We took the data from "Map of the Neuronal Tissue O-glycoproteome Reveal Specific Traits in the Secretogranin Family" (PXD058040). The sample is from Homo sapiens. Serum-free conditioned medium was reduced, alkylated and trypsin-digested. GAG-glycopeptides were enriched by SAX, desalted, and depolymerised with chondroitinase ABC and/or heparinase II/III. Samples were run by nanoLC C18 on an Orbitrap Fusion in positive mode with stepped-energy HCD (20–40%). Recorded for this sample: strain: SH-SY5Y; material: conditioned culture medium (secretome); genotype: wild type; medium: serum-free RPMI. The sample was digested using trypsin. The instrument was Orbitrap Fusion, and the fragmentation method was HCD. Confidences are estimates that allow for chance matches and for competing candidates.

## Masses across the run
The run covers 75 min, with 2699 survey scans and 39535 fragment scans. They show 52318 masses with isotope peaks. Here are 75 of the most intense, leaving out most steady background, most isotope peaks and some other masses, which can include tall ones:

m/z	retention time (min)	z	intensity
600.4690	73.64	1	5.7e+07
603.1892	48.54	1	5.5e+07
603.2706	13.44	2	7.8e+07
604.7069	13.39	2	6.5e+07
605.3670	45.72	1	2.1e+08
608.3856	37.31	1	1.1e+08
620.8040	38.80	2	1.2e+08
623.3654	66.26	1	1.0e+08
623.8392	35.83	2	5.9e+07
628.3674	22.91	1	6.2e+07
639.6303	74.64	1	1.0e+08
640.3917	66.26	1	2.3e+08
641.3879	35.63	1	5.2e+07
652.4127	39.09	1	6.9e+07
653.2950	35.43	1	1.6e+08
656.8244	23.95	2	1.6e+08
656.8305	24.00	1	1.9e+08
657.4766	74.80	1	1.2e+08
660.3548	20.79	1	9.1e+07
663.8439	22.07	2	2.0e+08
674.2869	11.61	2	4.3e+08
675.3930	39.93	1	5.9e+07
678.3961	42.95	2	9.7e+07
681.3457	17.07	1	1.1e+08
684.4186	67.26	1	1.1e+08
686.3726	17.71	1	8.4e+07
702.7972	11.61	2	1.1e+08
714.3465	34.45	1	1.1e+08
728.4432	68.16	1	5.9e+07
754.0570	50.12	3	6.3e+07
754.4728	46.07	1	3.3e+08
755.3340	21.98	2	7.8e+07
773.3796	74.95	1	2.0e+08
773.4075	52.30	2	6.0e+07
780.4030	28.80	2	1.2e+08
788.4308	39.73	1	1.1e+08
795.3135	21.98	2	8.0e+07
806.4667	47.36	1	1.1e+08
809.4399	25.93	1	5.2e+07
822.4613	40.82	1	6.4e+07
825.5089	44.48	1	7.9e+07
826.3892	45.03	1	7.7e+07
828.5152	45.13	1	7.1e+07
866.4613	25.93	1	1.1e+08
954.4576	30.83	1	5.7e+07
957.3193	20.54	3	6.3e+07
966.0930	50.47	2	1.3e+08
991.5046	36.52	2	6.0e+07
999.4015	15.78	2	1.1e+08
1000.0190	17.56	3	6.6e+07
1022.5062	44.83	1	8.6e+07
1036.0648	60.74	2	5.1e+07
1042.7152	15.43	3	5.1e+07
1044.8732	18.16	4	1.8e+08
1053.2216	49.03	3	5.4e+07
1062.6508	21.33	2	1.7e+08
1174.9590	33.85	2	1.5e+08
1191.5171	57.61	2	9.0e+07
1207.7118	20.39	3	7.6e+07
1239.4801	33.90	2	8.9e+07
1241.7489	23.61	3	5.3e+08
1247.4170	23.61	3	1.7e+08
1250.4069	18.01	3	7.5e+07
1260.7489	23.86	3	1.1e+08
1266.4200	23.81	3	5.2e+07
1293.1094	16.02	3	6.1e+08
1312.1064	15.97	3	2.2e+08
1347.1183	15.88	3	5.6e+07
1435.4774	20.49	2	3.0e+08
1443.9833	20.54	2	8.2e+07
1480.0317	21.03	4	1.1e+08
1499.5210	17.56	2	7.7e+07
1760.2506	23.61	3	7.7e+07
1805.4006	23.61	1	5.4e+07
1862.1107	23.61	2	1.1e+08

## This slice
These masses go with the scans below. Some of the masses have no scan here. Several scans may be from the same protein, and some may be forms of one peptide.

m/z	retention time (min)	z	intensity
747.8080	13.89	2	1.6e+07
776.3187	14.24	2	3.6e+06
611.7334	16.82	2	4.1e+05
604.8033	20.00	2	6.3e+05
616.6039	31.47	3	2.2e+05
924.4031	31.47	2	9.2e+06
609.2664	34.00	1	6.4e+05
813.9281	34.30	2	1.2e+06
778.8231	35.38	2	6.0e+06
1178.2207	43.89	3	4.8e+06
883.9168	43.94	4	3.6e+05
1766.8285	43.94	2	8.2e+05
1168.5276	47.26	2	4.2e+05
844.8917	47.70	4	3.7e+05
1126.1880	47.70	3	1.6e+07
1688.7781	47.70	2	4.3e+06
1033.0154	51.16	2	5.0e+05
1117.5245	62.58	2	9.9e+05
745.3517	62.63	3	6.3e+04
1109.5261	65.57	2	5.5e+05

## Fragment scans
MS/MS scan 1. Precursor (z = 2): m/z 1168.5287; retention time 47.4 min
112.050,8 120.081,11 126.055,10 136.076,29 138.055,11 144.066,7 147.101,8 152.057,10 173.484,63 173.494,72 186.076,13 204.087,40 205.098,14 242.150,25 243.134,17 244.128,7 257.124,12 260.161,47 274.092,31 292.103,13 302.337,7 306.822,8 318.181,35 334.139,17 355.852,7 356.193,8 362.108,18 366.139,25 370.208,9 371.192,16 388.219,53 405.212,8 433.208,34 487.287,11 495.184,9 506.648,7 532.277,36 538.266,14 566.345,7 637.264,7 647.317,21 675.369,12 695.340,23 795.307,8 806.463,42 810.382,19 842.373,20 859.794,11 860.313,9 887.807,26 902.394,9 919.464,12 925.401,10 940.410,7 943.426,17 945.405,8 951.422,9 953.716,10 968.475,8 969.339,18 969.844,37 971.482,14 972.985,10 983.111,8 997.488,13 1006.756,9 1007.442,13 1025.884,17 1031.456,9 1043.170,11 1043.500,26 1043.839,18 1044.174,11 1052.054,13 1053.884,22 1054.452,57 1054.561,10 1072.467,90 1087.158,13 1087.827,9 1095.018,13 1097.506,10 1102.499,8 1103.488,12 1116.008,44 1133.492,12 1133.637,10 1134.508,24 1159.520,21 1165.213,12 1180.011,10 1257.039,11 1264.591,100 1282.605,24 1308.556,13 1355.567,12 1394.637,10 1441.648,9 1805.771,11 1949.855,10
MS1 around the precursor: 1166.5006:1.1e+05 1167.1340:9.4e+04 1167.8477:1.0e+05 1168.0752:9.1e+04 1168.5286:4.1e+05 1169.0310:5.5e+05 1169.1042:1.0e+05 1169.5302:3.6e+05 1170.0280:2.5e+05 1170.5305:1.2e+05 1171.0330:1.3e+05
Best candidate: GFEVVYM[+15.9949]TEPIDEYC[+57.0215]VQQL
Match confidence: 99%
Protein: Heat shock protein HSP 90-beta (HSP90AB1, P08238) (or a close relative)
Fragment ions: y2 260.161, y3 388.219, y4 487.287, y5 647.317, y6 810.382, y8 1054.452, y10 1264.591, b2 205.098, b3 334.139, b4 433.208, b5 532.277, b6 695.340, b7 842.373, b8 943.426, b9 1072.467, b11 1282.605, y2-H2O 242.150, y2-NH3 243.134, y3-H2O 370.208, y3-NH3 371.192, a4 405.212, p-H2O++ 1159.520, internal-VQQ 356.193, immonium F 120.081, immonium Y 136.076

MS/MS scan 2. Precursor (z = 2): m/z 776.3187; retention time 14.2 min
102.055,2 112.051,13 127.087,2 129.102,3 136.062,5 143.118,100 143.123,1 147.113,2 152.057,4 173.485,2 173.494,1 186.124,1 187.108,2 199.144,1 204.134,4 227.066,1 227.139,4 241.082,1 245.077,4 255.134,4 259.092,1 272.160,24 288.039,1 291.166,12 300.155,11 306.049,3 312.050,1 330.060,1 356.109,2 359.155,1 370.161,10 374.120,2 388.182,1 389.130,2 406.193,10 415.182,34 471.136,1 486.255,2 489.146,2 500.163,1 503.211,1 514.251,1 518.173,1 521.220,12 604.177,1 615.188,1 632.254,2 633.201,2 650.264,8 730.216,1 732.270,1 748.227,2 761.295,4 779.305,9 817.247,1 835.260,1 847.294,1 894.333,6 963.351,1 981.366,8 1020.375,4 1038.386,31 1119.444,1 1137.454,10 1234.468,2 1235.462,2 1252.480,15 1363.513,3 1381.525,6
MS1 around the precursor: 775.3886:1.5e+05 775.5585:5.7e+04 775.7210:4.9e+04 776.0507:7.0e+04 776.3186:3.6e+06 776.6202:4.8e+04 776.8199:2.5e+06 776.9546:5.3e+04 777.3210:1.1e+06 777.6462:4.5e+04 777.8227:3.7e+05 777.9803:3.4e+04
Best candidate: [+57.0215]-IEDVGSDEEDDSGK
Match confidence: 75%
Protein: Heat shock protein HSP 90-beta (HSP90AB1, P08238) (or a close relative), if the peptide is right
Fragment ions: y1 147.113, y2 204.134, y3 291.166, y4 406.193, y5 521.220, y6 650.264, y7 779.305, y8 894.333, y9 981.366, y10 1038.386, y11 1137.454, y12 1252.480, y13 1381.525, b2 300.155, b3 415.182, b4 514.251, y1-H2O 129.102, y2-H2O 186.124, y2-NH3 187.108, y4-H2O 388.182, y5-H2O 503.211, y6-H2O 632.254, y7-H2O 761.295, y9-H2O 963.351, y10-H2O 1020.375, y11-H2O 1119.444, y12-H2O 1234.468, y12-NH3 1235.462, y13-H2O 1363.513, a1 143.118, a2 272.160, a4 486.255, internal-ED-H2O 227.066, internal-EE-H2O 241.082, internal-ED 245.077, internal-EE 259.092, internal-DEE-H2O 356.109, internal-DVGS 359.155, internal-DEE 374.120, internal-GSDE 389.130, internal-DEED 489.146, immonium E 102.055

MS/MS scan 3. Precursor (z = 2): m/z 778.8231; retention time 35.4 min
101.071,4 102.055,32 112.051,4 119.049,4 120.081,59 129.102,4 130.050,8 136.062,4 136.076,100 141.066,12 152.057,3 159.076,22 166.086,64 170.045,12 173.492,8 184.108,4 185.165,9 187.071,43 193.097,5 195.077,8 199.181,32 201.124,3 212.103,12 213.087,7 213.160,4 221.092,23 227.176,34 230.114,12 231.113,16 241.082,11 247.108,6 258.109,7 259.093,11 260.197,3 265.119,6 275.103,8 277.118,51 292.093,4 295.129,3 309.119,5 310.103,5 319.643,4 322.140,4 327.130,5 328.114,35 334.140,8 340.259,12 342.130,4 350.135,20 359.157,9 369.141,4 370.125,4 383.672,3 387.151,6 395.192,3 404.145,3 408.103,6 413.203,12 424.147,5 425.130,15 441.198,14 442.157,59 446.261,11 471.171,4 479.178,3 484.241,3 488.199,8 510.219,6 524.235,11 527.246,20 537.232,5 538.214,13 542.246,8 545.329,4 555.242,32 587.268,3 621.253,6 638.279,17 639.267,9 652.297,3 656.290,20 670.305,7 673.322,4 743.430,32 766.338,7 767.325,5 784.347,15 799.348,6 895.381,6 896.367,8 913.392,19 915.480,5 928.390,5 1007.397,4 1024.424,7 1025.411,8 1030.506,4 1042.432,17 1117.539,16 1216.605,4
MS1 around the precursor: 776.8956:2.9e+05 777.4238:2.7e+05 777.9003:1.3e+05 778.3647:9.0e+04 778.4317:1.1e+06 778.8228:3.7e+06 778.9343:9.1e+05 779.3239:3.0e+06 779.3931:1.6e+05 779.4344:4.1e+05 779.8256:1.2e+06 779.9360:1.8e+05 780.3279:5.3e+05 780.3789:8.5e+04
Best candidate: NPDDITQEEYGEF
Match confidence: 99%
Protein: Heat shock protein HSP 90-beta (HSP90AB1, P08238)
Fragment ions: y1 166.086, y2 295.129, b2 212.103, b3 327.130, b4 442.157, b5 555.242, b6 656.290, b7 784.347, b8 913.392, b9 1042.432, y2-H2O 277.118, y3-H2O 334.140, b2-NH3 195.077, b3-H2O 309.119, b3-NH3 310.103, b4-H2O 424.147, b4-NH3 425.130, b5-H2O 537.232, b5-NH3 538.214, b6-H2O 638.279, b6-NH3 639.267, b7-H2O 766.338, b7-NH3 767.325, b8-H2O 895.381, b8-NH3 896.367, b9-H2O 1024.424, b9-NH3 1025.411, a2 184.108, a5 527.246, internal-GE-CO 159.076, internal-GE 187.071, internal-YG-CO 193.097, internal-PD 213.087, internal-YG 221.092, internal-TQ 230.114, internal-EE-H2O 241.082, internal-QE 258.109, internal-EE 259.093, internal-PDD 328.114, internal-EYG 350.135, internal-TQE 359.157, internal-QEE-H2O 369.141, internal-QEE 387.151, internal-PDDI 441.198, internal-EEYG 479.178, internal-TQEE 488.199, internal-PDDIT 542.246, internal-PDDITQ 670.305, immonium Q 101.071, immonium E 102.055, immonium F 120.081, immonium Y 136.076

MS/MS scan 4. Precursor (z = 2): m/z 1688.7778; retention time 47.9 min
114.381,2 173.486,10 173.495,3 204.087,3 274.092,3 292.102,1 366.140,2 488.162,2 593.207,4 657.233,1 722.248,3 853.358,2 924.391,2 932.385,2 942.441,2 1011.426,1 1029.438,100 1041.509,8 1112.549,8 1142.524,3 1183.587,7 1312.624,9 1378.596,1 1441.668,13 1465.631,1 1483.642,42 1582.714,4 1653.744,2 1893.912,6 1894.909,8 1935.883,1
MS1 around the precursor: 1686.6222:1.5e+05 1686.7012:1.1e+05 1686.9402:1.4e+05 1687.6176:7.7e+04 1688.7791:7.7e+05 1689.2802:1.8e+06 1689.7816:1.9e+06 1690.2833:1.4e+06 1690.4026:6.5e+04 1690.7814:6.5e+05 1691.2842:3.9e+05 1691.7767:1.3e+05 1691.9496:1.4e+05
Best candidate: LGLGIDEDEVAAEEPNAAVPDEIPPLEGDEDAS
Match confidence: 90%
Protein: Heat shock protein HSP 90-beta (HSP90AB1, P08238)
Fragment ions: y6 593.207, y7 722.248, y9 932.385, y10 1029.438, y11 1142.524, y14 1483.642, y15 1582.714, y16 1653.744, y19 1935.883, b9 942.441, b10 1041.509, b11 1112.549, b12 1183.587, b13 1312.624, b14 1441.668, b19 1893.912, y10-H2O 1011.426, y14-H2O 1465.631, b19 13C 1894.909

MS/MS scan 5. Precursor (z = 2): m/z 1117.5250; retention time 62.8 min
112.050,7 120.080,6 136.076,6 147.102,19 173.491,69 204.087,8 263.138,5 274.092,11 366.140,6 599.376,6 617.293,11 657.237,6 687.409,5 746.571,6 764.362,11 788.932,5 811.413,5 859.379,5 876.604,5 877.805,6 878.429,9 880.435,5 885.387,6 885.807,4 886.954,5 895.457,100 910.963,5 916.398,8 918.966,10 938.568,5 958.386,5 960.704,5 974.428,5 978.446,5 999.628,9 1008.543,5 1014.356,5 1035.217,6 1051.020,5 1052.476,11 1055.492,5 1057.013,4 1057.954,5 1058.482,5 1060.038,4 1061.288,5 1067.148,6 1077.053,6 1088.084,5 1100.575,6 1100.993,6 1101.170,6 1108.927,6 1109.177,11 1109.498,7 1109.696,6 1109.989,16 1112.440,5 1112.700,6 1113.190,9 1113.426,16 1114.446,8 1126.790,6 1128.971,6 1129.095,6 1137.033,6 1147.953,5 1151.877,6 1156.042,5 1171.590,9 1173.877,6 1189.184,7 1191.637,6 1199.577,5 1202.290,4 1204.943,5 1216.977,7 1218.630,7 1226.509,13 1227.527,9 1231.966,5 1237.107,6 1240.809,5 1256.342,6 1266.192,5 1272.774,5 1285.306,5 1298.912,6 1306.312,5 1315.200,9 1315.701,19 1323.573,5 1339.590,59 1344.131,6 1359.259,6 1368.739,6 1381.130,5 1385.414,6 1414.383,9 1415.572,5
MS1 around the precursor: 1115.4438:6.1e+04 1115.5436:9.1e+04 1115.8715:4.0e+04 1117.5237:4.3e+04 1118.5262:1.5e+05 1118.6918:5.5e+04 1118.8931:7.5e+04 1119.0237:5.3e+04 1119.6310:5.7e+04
Best candidate: VFIM[+15.9949]DSC[+57.0215]DELIPEYLNFI
Match confidence: 60%
Protein: Heat shock protein HSP 90-beta (HSP90AB1, P08238) (or a close relative), if the peptide is right
Fragment ions: y7 895.457, y8 1008.543, b9 1113.426, b10 1226.509, b11 1339.590, y7-NH3 878.429, internal-PEYLN 617.293, internal-PEYLNF 764.362, immonium F 120.080, immonium Y 136.076

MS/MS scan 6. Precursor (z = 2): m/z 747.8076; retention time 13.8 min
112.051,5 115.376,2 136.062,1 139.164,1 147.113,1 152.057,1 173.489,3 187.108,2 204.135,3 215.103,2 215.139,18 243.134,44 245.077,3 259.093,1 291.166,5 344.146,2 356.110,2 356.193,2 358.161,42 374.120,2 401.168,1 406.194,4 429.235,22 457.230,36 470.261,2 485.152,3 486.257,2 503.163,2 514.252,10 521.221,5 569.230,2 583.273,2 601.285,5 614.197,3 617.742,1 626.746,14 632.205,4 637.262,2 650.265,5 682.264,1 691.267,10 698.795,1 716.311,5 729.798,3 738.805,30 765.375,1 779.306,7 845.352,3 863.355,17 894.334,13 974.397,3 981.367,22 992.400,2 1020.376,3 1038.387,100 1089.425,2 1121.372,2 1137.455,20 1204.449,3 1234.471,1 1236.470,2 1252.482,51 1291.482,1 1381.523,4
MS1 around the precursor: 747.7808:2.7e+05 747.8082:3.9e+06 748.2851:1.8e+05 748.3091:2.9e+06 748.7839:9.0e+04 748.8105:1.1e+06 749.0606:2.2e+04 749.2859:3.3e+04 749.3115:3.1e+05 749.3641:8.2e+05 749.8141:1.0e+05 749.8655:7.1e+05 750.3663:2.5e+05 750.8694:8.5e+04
Best candidate: IEDVGSDEEDDSGK
Match confidence: 99%
Protein: Heat shock protein HSP 90-beta (HSP90AB1, P08238) (or a close relative)
Fragment ions: y1 147.113, y2 204.135, y3 291.166, y4 406.194, y5 521.221, y6 650.265, y7 779.306, y8 894.334, y9 981.367, y10 1038.387, y11 1137.455, y11++ 569.230, y12 1252.482, y12++ 626.746, y13 1381.523, y13++ 691.267, b2 243.134, b3 358.161, b4 457.230, b5 514.252, b6 601.285, b7 716.311, b8 845.352, b9 974.397, b10 1089.425, b11 1204.449, b12 1291.482, y2-NH3 187.108, y10-H2O 1020.376, y12-H2O 1234.471, y12-H2O++ 617.742, y13-H2O++ 682.264, b6-H2O 583.273, a2 215.139, a4 429.235, a5 486.257, p-H2O++ 738.805, internal-DV 215.103, internal-ED 245.077, internal-EE 259.093, internal-EDV 344.146, internal-DEE-H2O 356.110, internal-DEE 374.120, internal-EDVG 401.168

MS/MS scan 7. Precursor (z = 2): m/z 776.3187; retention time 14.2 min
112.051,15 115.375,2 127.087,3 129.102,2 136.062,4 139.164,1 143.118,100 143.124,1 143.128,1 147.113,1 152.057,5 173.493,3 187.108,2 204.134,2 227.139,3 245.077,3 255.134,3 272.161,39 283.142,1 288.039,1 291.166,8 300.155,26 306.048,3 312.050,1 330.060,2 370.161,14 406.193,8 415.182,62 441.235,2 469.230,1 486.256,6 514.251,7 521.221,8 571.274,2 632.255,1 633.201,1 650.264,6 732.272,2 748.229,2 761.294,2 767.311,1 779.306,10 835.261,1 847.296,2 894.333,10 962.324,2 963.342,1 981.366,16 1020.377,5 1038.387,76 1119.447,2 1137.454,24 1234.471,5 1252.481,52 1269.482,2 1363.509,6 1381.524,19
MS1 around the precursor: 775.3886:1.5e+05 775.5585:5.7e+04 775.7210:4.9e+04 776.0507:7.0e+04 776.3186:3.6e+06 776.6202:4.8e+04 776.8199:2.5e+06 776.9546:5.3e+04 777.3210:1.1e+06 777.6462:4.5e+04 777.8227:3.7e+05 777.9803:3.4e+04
Compared with scan 6, this peptide measures about 57.02 Da heavier. The peaks in common include scan 6's y6, y7, y8, y9, y10, y11, y12 and y13. Shifted by that mass: that scan's b2 to 300.155, b3 to 415.182, b4 to 514.251, b5 to 571.274.
Best candidate: [+57.0215]-IEDVGSDEEDDSGK
Match confidence: 75%
Protein: Heat shock protein HSP 90-beta (HSP90AB1, P08238) (or a close relative), if the peptide is right
Fragment ions: y1 147.113, y2 204.134, y3 291.166, y4 406.193, y5 521.221, y6 650.264, y7 779.306, y8 894.333, y9 981.366, y10 1038.387, y11 1137.454, y12 1252.481, y13 1381.524, b2 300.155, b3 415.182, b4 514.251, b5 571.274, y1-H2O 129.102, y2-NH3 187.108, y6-H2O 632.255, y7-H2O 761.294, y10-H2O 1020.377, y11-H2O 1119.447, y12-H2O 1234.471, y13-H2O 1363.509, a1 143.118, a2 272.161, a4 486.256, p-H2O++ 767.311, internal-ED 245.077

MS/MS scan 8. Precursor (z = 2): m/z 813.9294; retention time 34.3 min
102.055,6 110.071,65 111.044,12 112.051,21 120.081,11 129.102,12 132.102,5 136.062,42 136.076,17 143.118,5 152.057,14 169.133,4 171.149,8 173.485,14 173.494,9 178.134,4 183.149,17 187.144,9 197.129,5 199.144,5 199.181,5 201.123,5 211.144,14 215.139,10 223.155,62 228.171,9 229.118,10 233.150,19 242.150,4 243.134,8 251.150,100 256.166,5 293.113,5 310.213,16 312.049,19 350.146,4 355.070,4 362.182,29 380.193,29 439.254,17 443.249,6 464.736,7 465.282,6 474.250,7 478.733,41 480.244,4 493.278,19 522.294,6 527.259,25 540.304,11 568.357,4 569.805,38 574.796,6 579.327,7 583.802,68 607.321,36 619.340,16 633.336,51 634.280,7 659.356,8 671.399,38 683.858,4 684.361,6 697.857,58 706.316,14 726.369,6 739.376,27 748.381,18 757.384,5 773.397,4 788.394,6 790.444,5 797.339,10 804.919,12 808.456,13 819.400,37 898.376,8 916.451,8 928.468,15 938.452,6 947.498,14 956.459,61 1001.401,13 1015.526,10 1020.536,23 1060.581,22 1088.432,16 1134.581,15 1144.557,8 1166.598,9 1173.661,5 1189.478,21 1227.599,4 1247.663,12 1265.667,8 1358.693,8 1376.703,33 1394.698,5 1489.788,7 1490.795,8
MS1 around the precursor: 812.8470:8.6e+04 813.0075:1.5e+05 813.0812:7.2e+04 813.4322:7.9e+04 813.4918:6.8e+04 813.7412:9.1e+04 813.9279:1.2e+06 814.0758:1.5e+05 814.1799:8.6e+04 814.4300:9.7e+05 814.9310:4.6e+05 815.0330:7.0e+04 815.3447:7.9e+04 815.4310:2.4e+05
Best candidate: HLEINPDHPIVETL
Match confidence: 99%
Protein: Heat shock protein HSP 90-beta (HSP90AB1, P08238)
Fragment ions: y1 132.102, y2 233.150, y6 671.399, y7 808.456, y9 1020.536, y10 1134.581, y11 1247.663, y12 1376.703, y13 1489.788, b2 251.150, b3 380.193, b4 493.278, b5 607.321, b7 819.400, b8 956.459, b8++ 478.733, b9++ 527.259, b10 1166.598, b10++ 583.802, b11 1265.667, b11++ 633.336, b12 1394.698, b12++ 697.857, b13++ 748.381, y2-H2O 215.139, y4-H2O 443.249, y7-H2O 790.444, y12-H2O 1358.693, b3-H2O 362.182, b8-H2O 938.452, b10-H2O++ 574.796, b13-H2O++ 739.376, a2 223.155, a4 465.282, a5 579.327, a8 928.468, p-H2O++ 804.919, internal-PI-CO 183.149, internal-VE-CO 201.123, internal-PI 211.144, internal-VE 229.118, internal-LE 243.134, internal-PIV 310.213, internal-PDH 350.146, internal-PIVE 439.254, internal-PIVET 540.304, internal-PDHPIV 659.356, immonium E 102.055, immonium H 110.071, y13 13C 1490.795

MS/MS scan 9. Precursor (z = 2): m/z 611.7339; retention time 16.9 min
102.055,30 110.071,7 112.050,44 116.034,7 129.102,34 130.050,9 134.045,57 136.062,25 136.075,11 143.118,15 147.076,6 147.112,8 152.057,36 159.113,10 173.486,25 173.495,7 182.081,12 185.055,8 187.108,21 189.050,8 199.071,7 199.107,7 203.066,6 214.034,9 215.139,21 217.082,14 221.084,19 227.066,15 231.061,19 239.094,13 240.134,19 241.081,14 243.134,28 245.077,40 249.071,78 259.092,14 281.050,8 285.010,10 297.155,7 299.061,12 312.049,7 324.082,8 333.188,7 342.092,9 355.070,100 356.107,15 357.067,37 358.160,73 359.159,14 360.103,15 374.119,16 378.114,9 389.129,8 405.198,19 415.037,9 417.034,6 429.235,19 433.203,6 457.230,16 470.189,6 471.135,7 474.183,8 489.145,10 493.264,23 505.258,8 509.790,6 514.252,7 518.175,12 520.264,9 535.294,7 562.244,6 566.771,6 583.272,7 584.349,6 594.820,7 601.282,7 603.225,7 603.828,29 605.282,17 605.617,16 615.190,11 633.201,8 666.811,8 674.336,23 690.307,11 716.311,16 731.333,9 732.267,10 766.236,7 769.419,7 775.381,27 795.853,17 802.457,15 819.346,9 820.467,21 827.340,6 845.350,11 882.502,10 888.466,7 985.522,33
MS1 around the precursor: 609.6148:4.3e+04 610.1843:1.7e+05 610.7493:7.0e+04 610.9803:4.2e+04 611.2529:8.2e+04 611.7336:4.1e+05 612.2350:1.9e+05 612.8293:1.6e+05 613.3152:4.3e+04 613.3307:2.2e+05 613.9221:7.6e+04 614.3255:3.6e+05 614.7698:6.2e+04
Compared with scan 6, this peptide measures about 272.15 Da lighter. The peaks in common include scan 6's b2, b3, b4, b5, b6, b7 and b8. Shifted by that mass: that scan's y4 to 134.045 (y1 here), y5 to 249.071 (y2 here), y6 to 378.114 (y3 here), y10 to 766.236 (y7 here).
Best candidate: IEDVGSDEEDD
Match confidence: 99%
Protein: Heat shock protein HSP 90-beta (HSP90AB1, P08238) (or a close relative)
Fragment ions: y1 134.045, y2 249.071, y3 378.114, y7 766.236, b2 243.134, b3 358.160, b4 457.230, b5 514.252, b6 601.282, b7 716.311, b8 845.350, y1-H2O 116.034, y2-H2O 231.061, y3-H2O 360.103, y4-H2O 489.145, b6-H2O 583.272, b8-H2O 827.340, a2 215.139, a4 429.235, p-NH3++ 603.225, internal-DEE-H2O 356.107, internal-DVGS 359.159, internal-DEE 374.119, internal-GSDE 389.129, immonium E 102.055

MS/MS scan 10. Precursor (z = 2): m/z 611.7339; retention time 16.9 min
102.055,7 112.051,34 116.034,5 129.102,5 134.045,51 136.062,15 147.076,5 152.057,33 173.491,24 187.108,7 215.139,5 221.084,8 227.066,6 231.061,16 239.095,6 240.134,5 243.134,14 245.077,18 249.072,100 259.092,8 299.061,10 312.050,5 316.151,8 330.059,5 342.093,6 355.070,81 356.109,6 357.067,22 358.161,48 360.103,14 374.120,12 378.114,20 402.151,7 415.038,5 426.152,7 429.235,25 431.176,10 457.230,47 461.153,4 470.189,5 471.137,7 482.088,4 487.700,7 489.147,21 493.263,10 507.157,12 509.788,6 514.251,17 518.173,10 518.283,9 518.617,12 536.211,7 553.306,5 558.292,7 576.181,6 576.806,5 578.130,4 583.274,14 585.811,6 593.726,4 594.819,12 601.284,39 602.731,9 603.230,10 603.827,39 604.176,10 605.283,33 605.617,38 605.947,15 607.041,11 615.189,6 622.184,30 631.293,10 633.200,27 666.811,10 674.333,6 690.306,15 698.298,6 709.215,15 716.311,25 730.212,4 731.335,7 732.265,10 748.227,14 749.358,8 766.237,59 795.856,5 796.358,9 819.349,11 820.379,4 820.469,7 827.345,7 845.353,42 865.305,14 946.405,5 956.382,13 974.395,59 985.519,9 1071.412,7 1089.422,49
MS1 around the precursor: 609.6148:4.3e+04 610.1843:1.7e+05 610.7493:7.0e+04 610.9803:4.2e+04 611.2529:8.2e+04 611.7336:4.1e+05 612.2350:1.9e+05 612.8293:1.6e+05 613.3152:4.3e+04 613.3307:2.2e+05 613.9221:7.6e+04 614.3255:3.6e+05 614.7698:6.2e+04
Same precursor as scan 9 and at about the same time. The peaks in common include scan 9's b5, b6, b7, b8, y1, y2, y3 and y7.
Best candidate: IEDVGSDEEDD
Match confidence: 99%
Protein: Heat shock protein HSP 90-beta (HSP90AB1, P08238) (or a close relative)
Fragment ions: y1 134.045, y2 249.072, y3 378.114, y4 507.157, y5 622.184, y6 709.215, y7 766.237, y8 865.305, b2 243.134, b3 358.161, b4 457.230, b5 514.251, b6 601.284, b7 716.311, b8 845.353, b9 974.395, b10 1089.422, y1-H2O 116.034, y2-H2O 231.061, y3-H2O 360.103, y4-H2O 489.147, y5-H2O 604.176, y7-H2O 748.227, b6-H2O 583.274, b7-H2O 698.298, b8-H2O 827.345, b9-H2O 956.382, b10-H2O 1071.412, a2 215.139, a4 429.235, a9 946.405, p-H2O++ 602.731, internal-ED-H2O 227.066, internal-ED 245.077, internal-EE 259.092, internal-DEE-H2O 356.109, internal-DEE 374.120, internal-SDEE 461.153, immonium E 102.055, p-H2O++ 13C 603.230

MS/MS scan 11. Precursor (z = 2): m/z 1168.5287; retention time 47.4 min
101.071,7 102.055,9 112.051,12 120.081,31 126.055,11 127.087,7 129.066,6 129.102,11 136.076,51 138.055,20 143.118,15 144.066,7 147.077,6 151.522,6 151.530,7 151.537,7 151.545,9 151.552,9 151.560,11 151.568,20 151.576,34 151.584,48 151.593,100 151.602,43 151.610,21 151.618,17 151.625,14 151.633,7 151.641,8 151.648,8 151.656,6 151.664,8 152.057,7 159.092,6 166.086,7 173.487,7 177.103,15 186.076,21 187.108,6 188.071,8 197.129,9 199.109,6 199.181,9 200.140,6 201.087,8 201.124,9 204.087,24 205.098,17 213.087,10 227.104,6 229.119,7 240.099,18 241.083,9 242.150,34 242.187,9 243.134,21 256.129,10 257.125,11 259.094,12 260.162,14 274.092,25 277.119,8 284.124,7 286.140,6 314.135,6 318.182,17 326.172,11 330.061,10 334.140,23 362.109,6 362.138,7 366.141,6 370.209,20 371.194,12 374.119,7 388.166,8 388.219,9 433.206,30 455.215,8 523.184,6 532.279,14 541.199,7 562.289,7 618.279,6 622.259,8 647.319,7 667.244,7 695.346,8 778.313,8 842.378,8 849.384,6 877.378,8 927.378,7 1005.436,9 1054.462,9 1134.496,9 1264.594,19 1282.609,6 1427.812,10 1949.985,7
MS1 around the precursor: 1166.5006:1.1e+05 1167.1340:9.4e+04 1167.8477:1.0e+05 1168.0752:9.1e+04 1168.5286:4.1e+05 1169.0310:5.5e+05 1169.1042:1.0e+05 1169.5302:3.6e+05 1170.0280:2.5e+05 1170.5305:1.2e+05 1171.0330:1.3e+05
Same precursor as scan 1 and at about the same time. Shared peaks include scan 1's b6, b7, b11, y2, y3, y5, y8 and y10.
Best candidate: GFEVVYM[+15.9949]TEPIDEYC[+57.0215]VQQL
Match confidence: 99%
Protein: Heat shock protein HSP 90-beta (HSP90AB1, P08238) (or a close relative)
Fragment ions: y2 260.162, y3 388.219, y5 647.319, y8 1054.462, y10 1264.594, b2 205.098, b3 334.140, b4 433.206, b5 532.279, b6 695.346, b7 842.378, b11 1282.609, y2-H2O 242.150, y2-NH3 243.134, y3-H2O 370.209, y3-NH3 371.194, a2 177.103, internal-PID 326.172, internal-C[+57.0215]VQ 388.166, internal-EPID 455.215, internal-YM[+15.9949]TE 541.199, internal-PIDEY 618.279, internal-PIDEYC[+57.0215] 778.313, immonium Q 101.071, immonium E 102.055, immonium F 120.081, immonium Y 136.076

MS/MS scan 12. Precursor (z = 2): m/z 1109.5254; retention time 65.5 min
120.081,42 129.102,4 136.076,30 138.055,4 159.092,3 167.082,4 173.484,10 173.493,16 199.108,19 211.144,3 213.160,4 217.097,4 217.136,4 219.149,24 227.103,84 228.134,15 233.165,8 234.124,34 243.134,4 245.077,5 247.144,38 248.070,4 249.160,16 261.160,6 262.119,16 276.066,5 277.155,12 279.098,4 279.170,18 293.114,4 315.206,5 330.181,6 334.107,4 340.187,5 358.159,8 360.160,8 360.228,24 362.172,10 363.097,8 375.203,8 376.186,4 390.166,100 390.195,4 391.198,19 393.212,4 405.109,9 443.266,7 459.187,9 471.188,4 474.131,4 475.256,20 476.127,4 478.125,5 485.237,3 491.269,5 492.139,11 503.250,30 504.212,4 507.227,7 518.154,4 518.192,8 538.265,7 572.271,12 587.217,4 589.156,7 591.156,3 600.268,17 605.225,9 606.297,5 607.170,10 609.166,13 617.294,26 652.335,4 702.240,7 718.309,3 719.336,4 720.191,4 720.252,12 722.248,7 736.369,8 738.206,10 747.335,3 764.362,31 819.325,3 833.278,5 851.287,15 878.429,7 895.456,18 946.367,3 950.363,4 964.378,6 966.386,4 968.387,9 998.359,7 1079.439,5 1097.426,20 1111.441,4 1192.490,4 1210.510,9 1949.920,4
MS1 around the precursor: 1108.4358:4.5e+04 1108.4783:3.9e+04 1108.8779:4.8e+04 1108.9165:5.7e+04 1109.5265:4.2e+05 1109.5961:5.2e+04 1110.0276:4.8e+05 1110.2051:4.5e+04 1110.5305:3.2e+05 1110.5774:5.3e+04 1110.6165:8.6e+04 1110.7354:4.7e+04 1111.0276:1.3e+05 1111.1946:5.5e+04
Best candidate: VFIMDSC[+57.0215]DELIPEYLNFI
Match confidence: 99%
Protein: Heat shock protein HSP 90-beta (HSP90AB1, P08238) (or a close relative)
Fragment ions: y2 279.170, y3 393.212, y7 895.456, b2 247.144, b3 360.228, b4 491.269, b5 606.297, b8 968.387, b9 1097.426, b10 1210.510, y2-H2O 261.160, y3-H2O 375.203, y3-NH3 376.186, y5-NH3 652.335, y7-NH3 878.429, b10-H2O 1192.490, a2 219.149, internal-MDS 334.107, internal-IPE 340.187, internal-DEL 358.159, internal-IMD 360.160, internal-DSC[+57.0215] 363.097, internal-PEY 390.166, internal-YLN 391.198, internal-C[+57.0215]DE 405.109, internal-DSC[+57.0215]D 478.125, internal-SC[+57.0215]DE 492.139, internal-IPEY 503.250, internal-FIMD 507.227, internal-C[+57.0215]DEL 518.192, internal-YLNF 538.265, internal-PEYLN 617.294, internal-PEYLNF 764.362, immonium F 120.081, immonium Y 136.076

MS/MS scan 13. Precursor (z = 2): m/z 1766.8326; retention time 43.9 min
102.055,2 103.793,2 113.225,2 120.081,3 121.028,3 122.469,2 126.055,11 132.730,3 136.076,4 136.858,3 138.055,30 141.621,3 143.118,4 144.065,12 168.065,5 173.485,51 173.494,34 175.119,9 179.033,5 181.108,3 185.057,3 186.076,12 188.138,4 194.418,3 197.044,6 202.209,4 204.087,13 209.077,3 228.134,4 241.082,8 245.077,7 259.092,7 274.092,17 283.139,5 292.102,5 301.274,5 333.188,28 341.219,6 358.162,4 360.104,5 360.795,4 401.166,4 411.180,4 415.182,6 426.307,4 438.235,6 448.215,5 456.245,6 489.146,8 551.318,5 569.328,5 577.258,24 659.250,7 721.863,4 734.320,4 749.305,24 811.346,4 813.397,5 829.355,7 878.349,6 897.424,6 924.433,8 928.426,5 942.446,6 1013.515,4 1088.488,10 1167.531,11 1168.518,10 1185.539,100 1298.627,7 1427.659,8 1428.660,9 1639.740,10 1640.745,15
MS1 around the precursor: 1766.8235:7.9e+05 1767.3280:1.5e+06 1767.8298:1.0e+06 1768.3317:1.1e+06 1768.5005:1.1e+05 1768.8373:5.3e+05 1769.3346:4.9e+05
Against scan 4, this peptide measures about 156.11 Da heavier. Shared peaks include that scan's b9. Moved by the same mass: that scan's y6 to 749.305 (y7 here), y7 to 878.349 (y8 here), y9 to 1088.488 (y10 here), y10 to 1185.539 (y11 here), y11 to 1298.627 (y12 here).
Best candidate: LGLGIDEDEVAAEEPNAAVPDEIPPLEGDEDASR
Match confidence: 90%
Protein: Heat shock protein HSP 90-beta (HSP90AB1, P08238)
Fragment ions: y1 175.119, y3 333.188, y4 448.215, y5 577.258, y7 749.305, y8 878.349, y10 1088.488, y11 1185.539, y12 1298.627, y13 1427.659, y15 1639.740, b4 341.219, b6 569.328, b8 813.397, b9 942.446, y11-H2O 1167.531, y11-NH3 1168.518, b6-H2O 551.318, b9-H2O 924.433, a2 143.118, internal-GLG 228.134, internal-EE-H2O 241.082, internal-DE 245.077, internal-EE 259.092, internal-PNA 283.139, internal-IDE 358.162, internal-DED 360.104, internal-AAEE 401.166, internal-GIDE 415.182, internal-DEDE 489.146, immonium E 102.055, y13 13C 1428.660, y15 13C 1640.745

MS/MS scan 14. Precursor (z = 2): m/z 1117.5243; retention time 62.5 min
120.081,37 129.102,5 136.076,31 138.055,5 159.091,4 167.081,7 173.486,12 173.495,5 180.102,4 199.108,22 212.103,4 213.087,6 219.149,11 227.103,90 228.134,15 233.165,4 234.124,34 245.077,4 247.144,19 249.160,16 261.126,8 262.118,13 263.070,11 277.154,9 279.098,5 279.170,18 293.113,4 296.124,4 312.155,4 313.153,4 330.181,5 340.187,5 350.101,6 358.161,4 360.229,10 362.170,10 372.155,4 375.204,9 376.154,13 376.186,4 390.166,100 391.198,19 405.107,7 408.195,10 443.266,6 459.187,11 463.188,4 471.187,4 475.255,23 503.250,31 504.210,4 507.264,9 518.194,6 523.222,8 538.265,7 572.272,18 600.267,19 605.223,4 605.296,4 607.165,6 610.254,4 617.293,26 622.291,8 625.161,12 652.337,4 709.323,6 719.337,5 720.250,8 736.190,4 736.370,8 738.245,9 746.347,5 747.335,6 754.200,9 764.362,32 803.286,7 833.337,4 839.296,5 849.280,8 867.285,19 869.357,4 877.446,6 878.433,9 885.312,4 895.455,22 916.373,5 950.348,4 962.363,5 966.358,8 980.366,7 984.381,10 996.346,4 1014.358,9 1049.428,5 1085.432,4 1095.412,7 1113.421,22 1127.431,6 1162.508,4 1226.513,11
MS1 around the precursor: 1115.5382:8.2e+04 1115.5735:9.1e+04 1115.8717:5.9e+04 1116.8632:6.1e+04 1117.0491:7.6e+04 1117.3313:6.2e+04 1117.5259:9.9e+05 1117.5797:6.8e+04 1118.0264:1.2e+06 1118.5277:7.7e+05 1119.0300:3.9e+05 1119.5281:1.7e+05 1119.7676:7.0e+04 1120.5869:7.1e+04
Relative to scan 12, this peptide measures about 16.00 Da heavier. Shared peaks include scan 12's b2, b3, y2 and y7. Shifted by that mass: scan 12's b4 to 507.264, b5 to 622.291, b8 to 984.381, b9 to 1113.421, b10 to 1226.513.
Best candidate: VFIM[+15.9949]DSC[+57.0215]DELIPEYLNFI
Match confidence: 99%
Protein: Heat shock protein HSP 90-beta (HSP90AB1, P08238) (or a close relative)
Fragment ions: y2 279.170, y7 895.455, b2 247.144, b3 360.229, b4 507.264, b5 622.291, b6 709.323, b7 869.357, b8 984.381, b9 1113.421, b10 1226.513, y3-H2O 375.204, y3-NH3 376.186, y5-NH3 652.337, y7-H2O 877.446, y7-NH3 878.433, b4-CH4SO 443.266, b9-CH4SO 1049.428, b9-H2O 1095.412, b10-CH4SO 1162.508, a2 219.149, a9 1085.432, internal-IPE 340.187, internal-M[+15.9949]DS 350.101, internal-DEL 358.161, internal-PEY-H2O 372.155, internal-IM[+15.9949]D 376.154, internal-PEY 390.166, internal-YLN 391.198, internal-C[+57.0215]DE 405.107, internal-FIM[+15.9949] 408.195, internal-IM[+15.9949]DS 463.188, internal-IPEY 503.250, internal-C[+57.0215]DEL 518.194, internal-FIM[+15.9949]D 523.222, internal-YLNF 538.265, internal-PEYLN 617.293, internal-PEYLNF 764.362, immonium F 120.081, immonium Y 136.076

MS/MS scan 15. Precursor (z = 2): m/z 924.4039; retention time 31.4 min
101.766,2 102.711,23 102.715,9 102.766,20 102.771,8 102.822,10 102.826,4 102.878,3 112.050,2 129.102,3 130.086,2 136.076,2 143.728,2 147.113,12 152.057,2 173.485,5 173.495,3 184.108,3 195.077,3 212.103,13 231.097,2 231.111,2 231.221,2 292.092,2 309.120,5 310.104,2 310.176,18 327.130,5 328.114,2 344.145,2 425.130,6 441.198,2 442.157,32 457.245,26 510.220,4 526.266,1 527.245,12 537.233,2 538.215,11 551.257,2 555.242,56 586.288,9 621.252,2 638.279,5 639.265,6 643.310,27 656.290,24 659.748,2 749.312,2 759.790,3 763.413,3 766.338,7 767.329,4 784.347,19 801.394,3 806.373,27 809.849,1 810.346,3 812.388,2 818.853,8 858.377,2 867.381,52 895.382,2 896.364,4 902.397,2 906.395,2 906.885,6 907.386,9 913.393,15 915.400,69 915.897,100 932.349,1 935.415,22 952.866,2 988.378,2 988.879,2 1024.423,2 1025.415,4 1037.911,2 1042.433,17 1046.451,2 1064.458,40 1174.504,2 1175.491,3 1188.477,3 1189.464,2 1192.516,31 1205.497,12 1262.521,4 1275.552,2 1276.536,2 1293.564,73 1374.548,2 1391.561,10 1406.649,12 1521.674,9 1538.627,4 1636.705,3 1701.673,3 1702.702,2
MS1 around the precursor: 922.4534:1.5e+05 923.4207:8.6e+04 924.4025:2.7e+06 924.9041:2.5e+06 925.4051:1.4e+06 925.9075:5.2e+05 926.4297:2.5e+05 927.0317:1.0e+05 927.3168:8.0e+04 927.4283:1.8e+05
Relative to scan 3, the neutral mass is about 291.16 Da heavier. The peaks in common include that scan's b2, b3, b4, b5, b6, b7, b8 and b9. Moved by the same mass: that scan's y1 to 457.245 (y3 here), y2 to 586.288 (y4 here).
Best candidate: NPDDITQEEYGEFYK
Match confidence: 99%
Protein: Heat shock protein HSP 90-beta (HSP90AB1, P08238)
Fragment ions: y1 147.113, y2 310.176, y3 457.245, y4 586.288, y5 643.310, y6 806.373, y7 935.415, y8 1064.458, y9 1192.516, y10 1293.564, y11 1406.649, y12 1521.674, y13 1636.705, y13++ 818.853, y14++ 867.381, b2 212.103, b3 327.130, b4 442.157, b5 555.242, b6 656.290, b7 784.347, b8 913.393, b9 1042.433, b10 1205.497, b11 1262.521, b12 1391.561, b13 1538.627, y1-H2O 129.102, y1-NH3 130.086, y8-H2O 1046.451, y9-H2O 1174.504, y9-NH3 1175.491, y10-H2O 1275.552, y10-NH3 1276.536, y13-H2O++ 809.849, y13-NH3++ 810.346, y14-H2O++ 858.377, b2-NH3 195.077, b3-H2O 309.120, b3-NH3 310.104, b4-NH3 425.130, b5-H2O 537.233, b5-NH3 538.215, b6-H2O 638.279, b6-NH3 639.265, b7-H2O 766.338, b7-NH3 767.329, b8-H2O 895.382, b8-NH3 896.364, b9-H2O 1024.423, b9-NH3 1025.415, b10-NH3 1188.477, a2 184.108, a5 527.245, p-H2O++ 915.400, p-NH3++ 915.897, internal-PDD 328.114, internal-DDI 344.145, internal-PDDI 441.198, immonium Y 136.076

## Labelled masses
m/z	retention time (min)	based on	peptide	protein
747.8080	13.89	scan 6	IEDVGSDEEDDSGK	HSP90AB1 (or a close relative)
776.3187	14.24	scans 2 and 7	[+57.0215]-IEDVGSDEEDDSGK (uncertain)	HSP90AB1 (or a close relative), if the peptide is right
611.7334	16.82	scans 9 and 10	IEDVGSDEEDD	HSP90AB1 (or a close relative)
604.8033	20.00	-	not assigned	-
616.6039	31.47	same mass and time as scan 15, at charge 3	NPDDITQEEYGEFYK	HSP90AB1
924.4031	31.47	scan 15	NPDDITQEEYGEFYK	HSP90AB1
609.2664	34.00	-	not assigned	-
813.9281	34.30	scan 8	HLEINPDHPIVETL	HSP90AB1
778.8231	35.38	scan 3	NPDDITQEEYGEF	HSP90AB1
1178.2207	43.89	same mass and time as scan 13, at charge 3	LGLGIDEDEVAAEEPNAAVPDEIPPLEGDEDASR	HSP90AB1
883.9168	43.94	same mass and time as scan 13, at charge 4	LGLGIDEDEVAAEEPNAAVPDEIPPLEGDEDASR	HSP90AB1
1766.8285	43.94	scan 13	LGLGIDEDEVAAEEPNAAVPDEIPPLEGDEDASR	HSP90AB1
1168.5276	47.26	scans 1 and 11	GFEVVYM[+15.9949]TEPIDEYC[+57.0215]VQQL	HSP90AB1 (or a close relative)
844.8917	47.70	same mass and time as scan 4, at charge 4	LGLGIDEDEVAAEEPNAAVPDEIPPLEGDEDAS	HSP90AB1
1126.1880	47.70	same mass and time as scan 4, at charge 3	LGLGIDEDEVAAEEPNAAVPDEIPPLEGDEDAS	HSP90AB1
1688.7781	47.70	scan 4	LGLGIDEDEVAAEEPNAAVPDEIPPLEGDEDAS	HSP90AB1
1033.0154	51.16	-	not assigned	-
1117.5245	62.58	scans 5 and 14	VFIM[+15.9949]DSC[+57.0215]DELIPEYLNFI	HSP90AB1 (or a close relative)
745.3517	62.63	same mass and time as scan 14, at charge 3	VFIM[+15.9949]DSC[+57.0215]DELIPEYLNFI	HSP90AB1 (or a close relative)
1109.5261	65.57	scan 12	VFIMDSC[+57.0215]DELIPEYLNFI	HSP90AB1 (or a close relative)

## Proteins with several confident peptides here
- Scans 1, 3, 4, 6, 8, 9, 10, 11, 12, 13, 14 and 15: 9 peptides of Heat shock protein HSP 90-beta (HSP90AB1, P08238). These scans cover residues 250-263, 292-306, 360-377, 507-525, 625-638 and 686-719 of its 724 residues. 4 of the peptides could also come from a close relative. Scans 2, 5 and 7 may belong here too.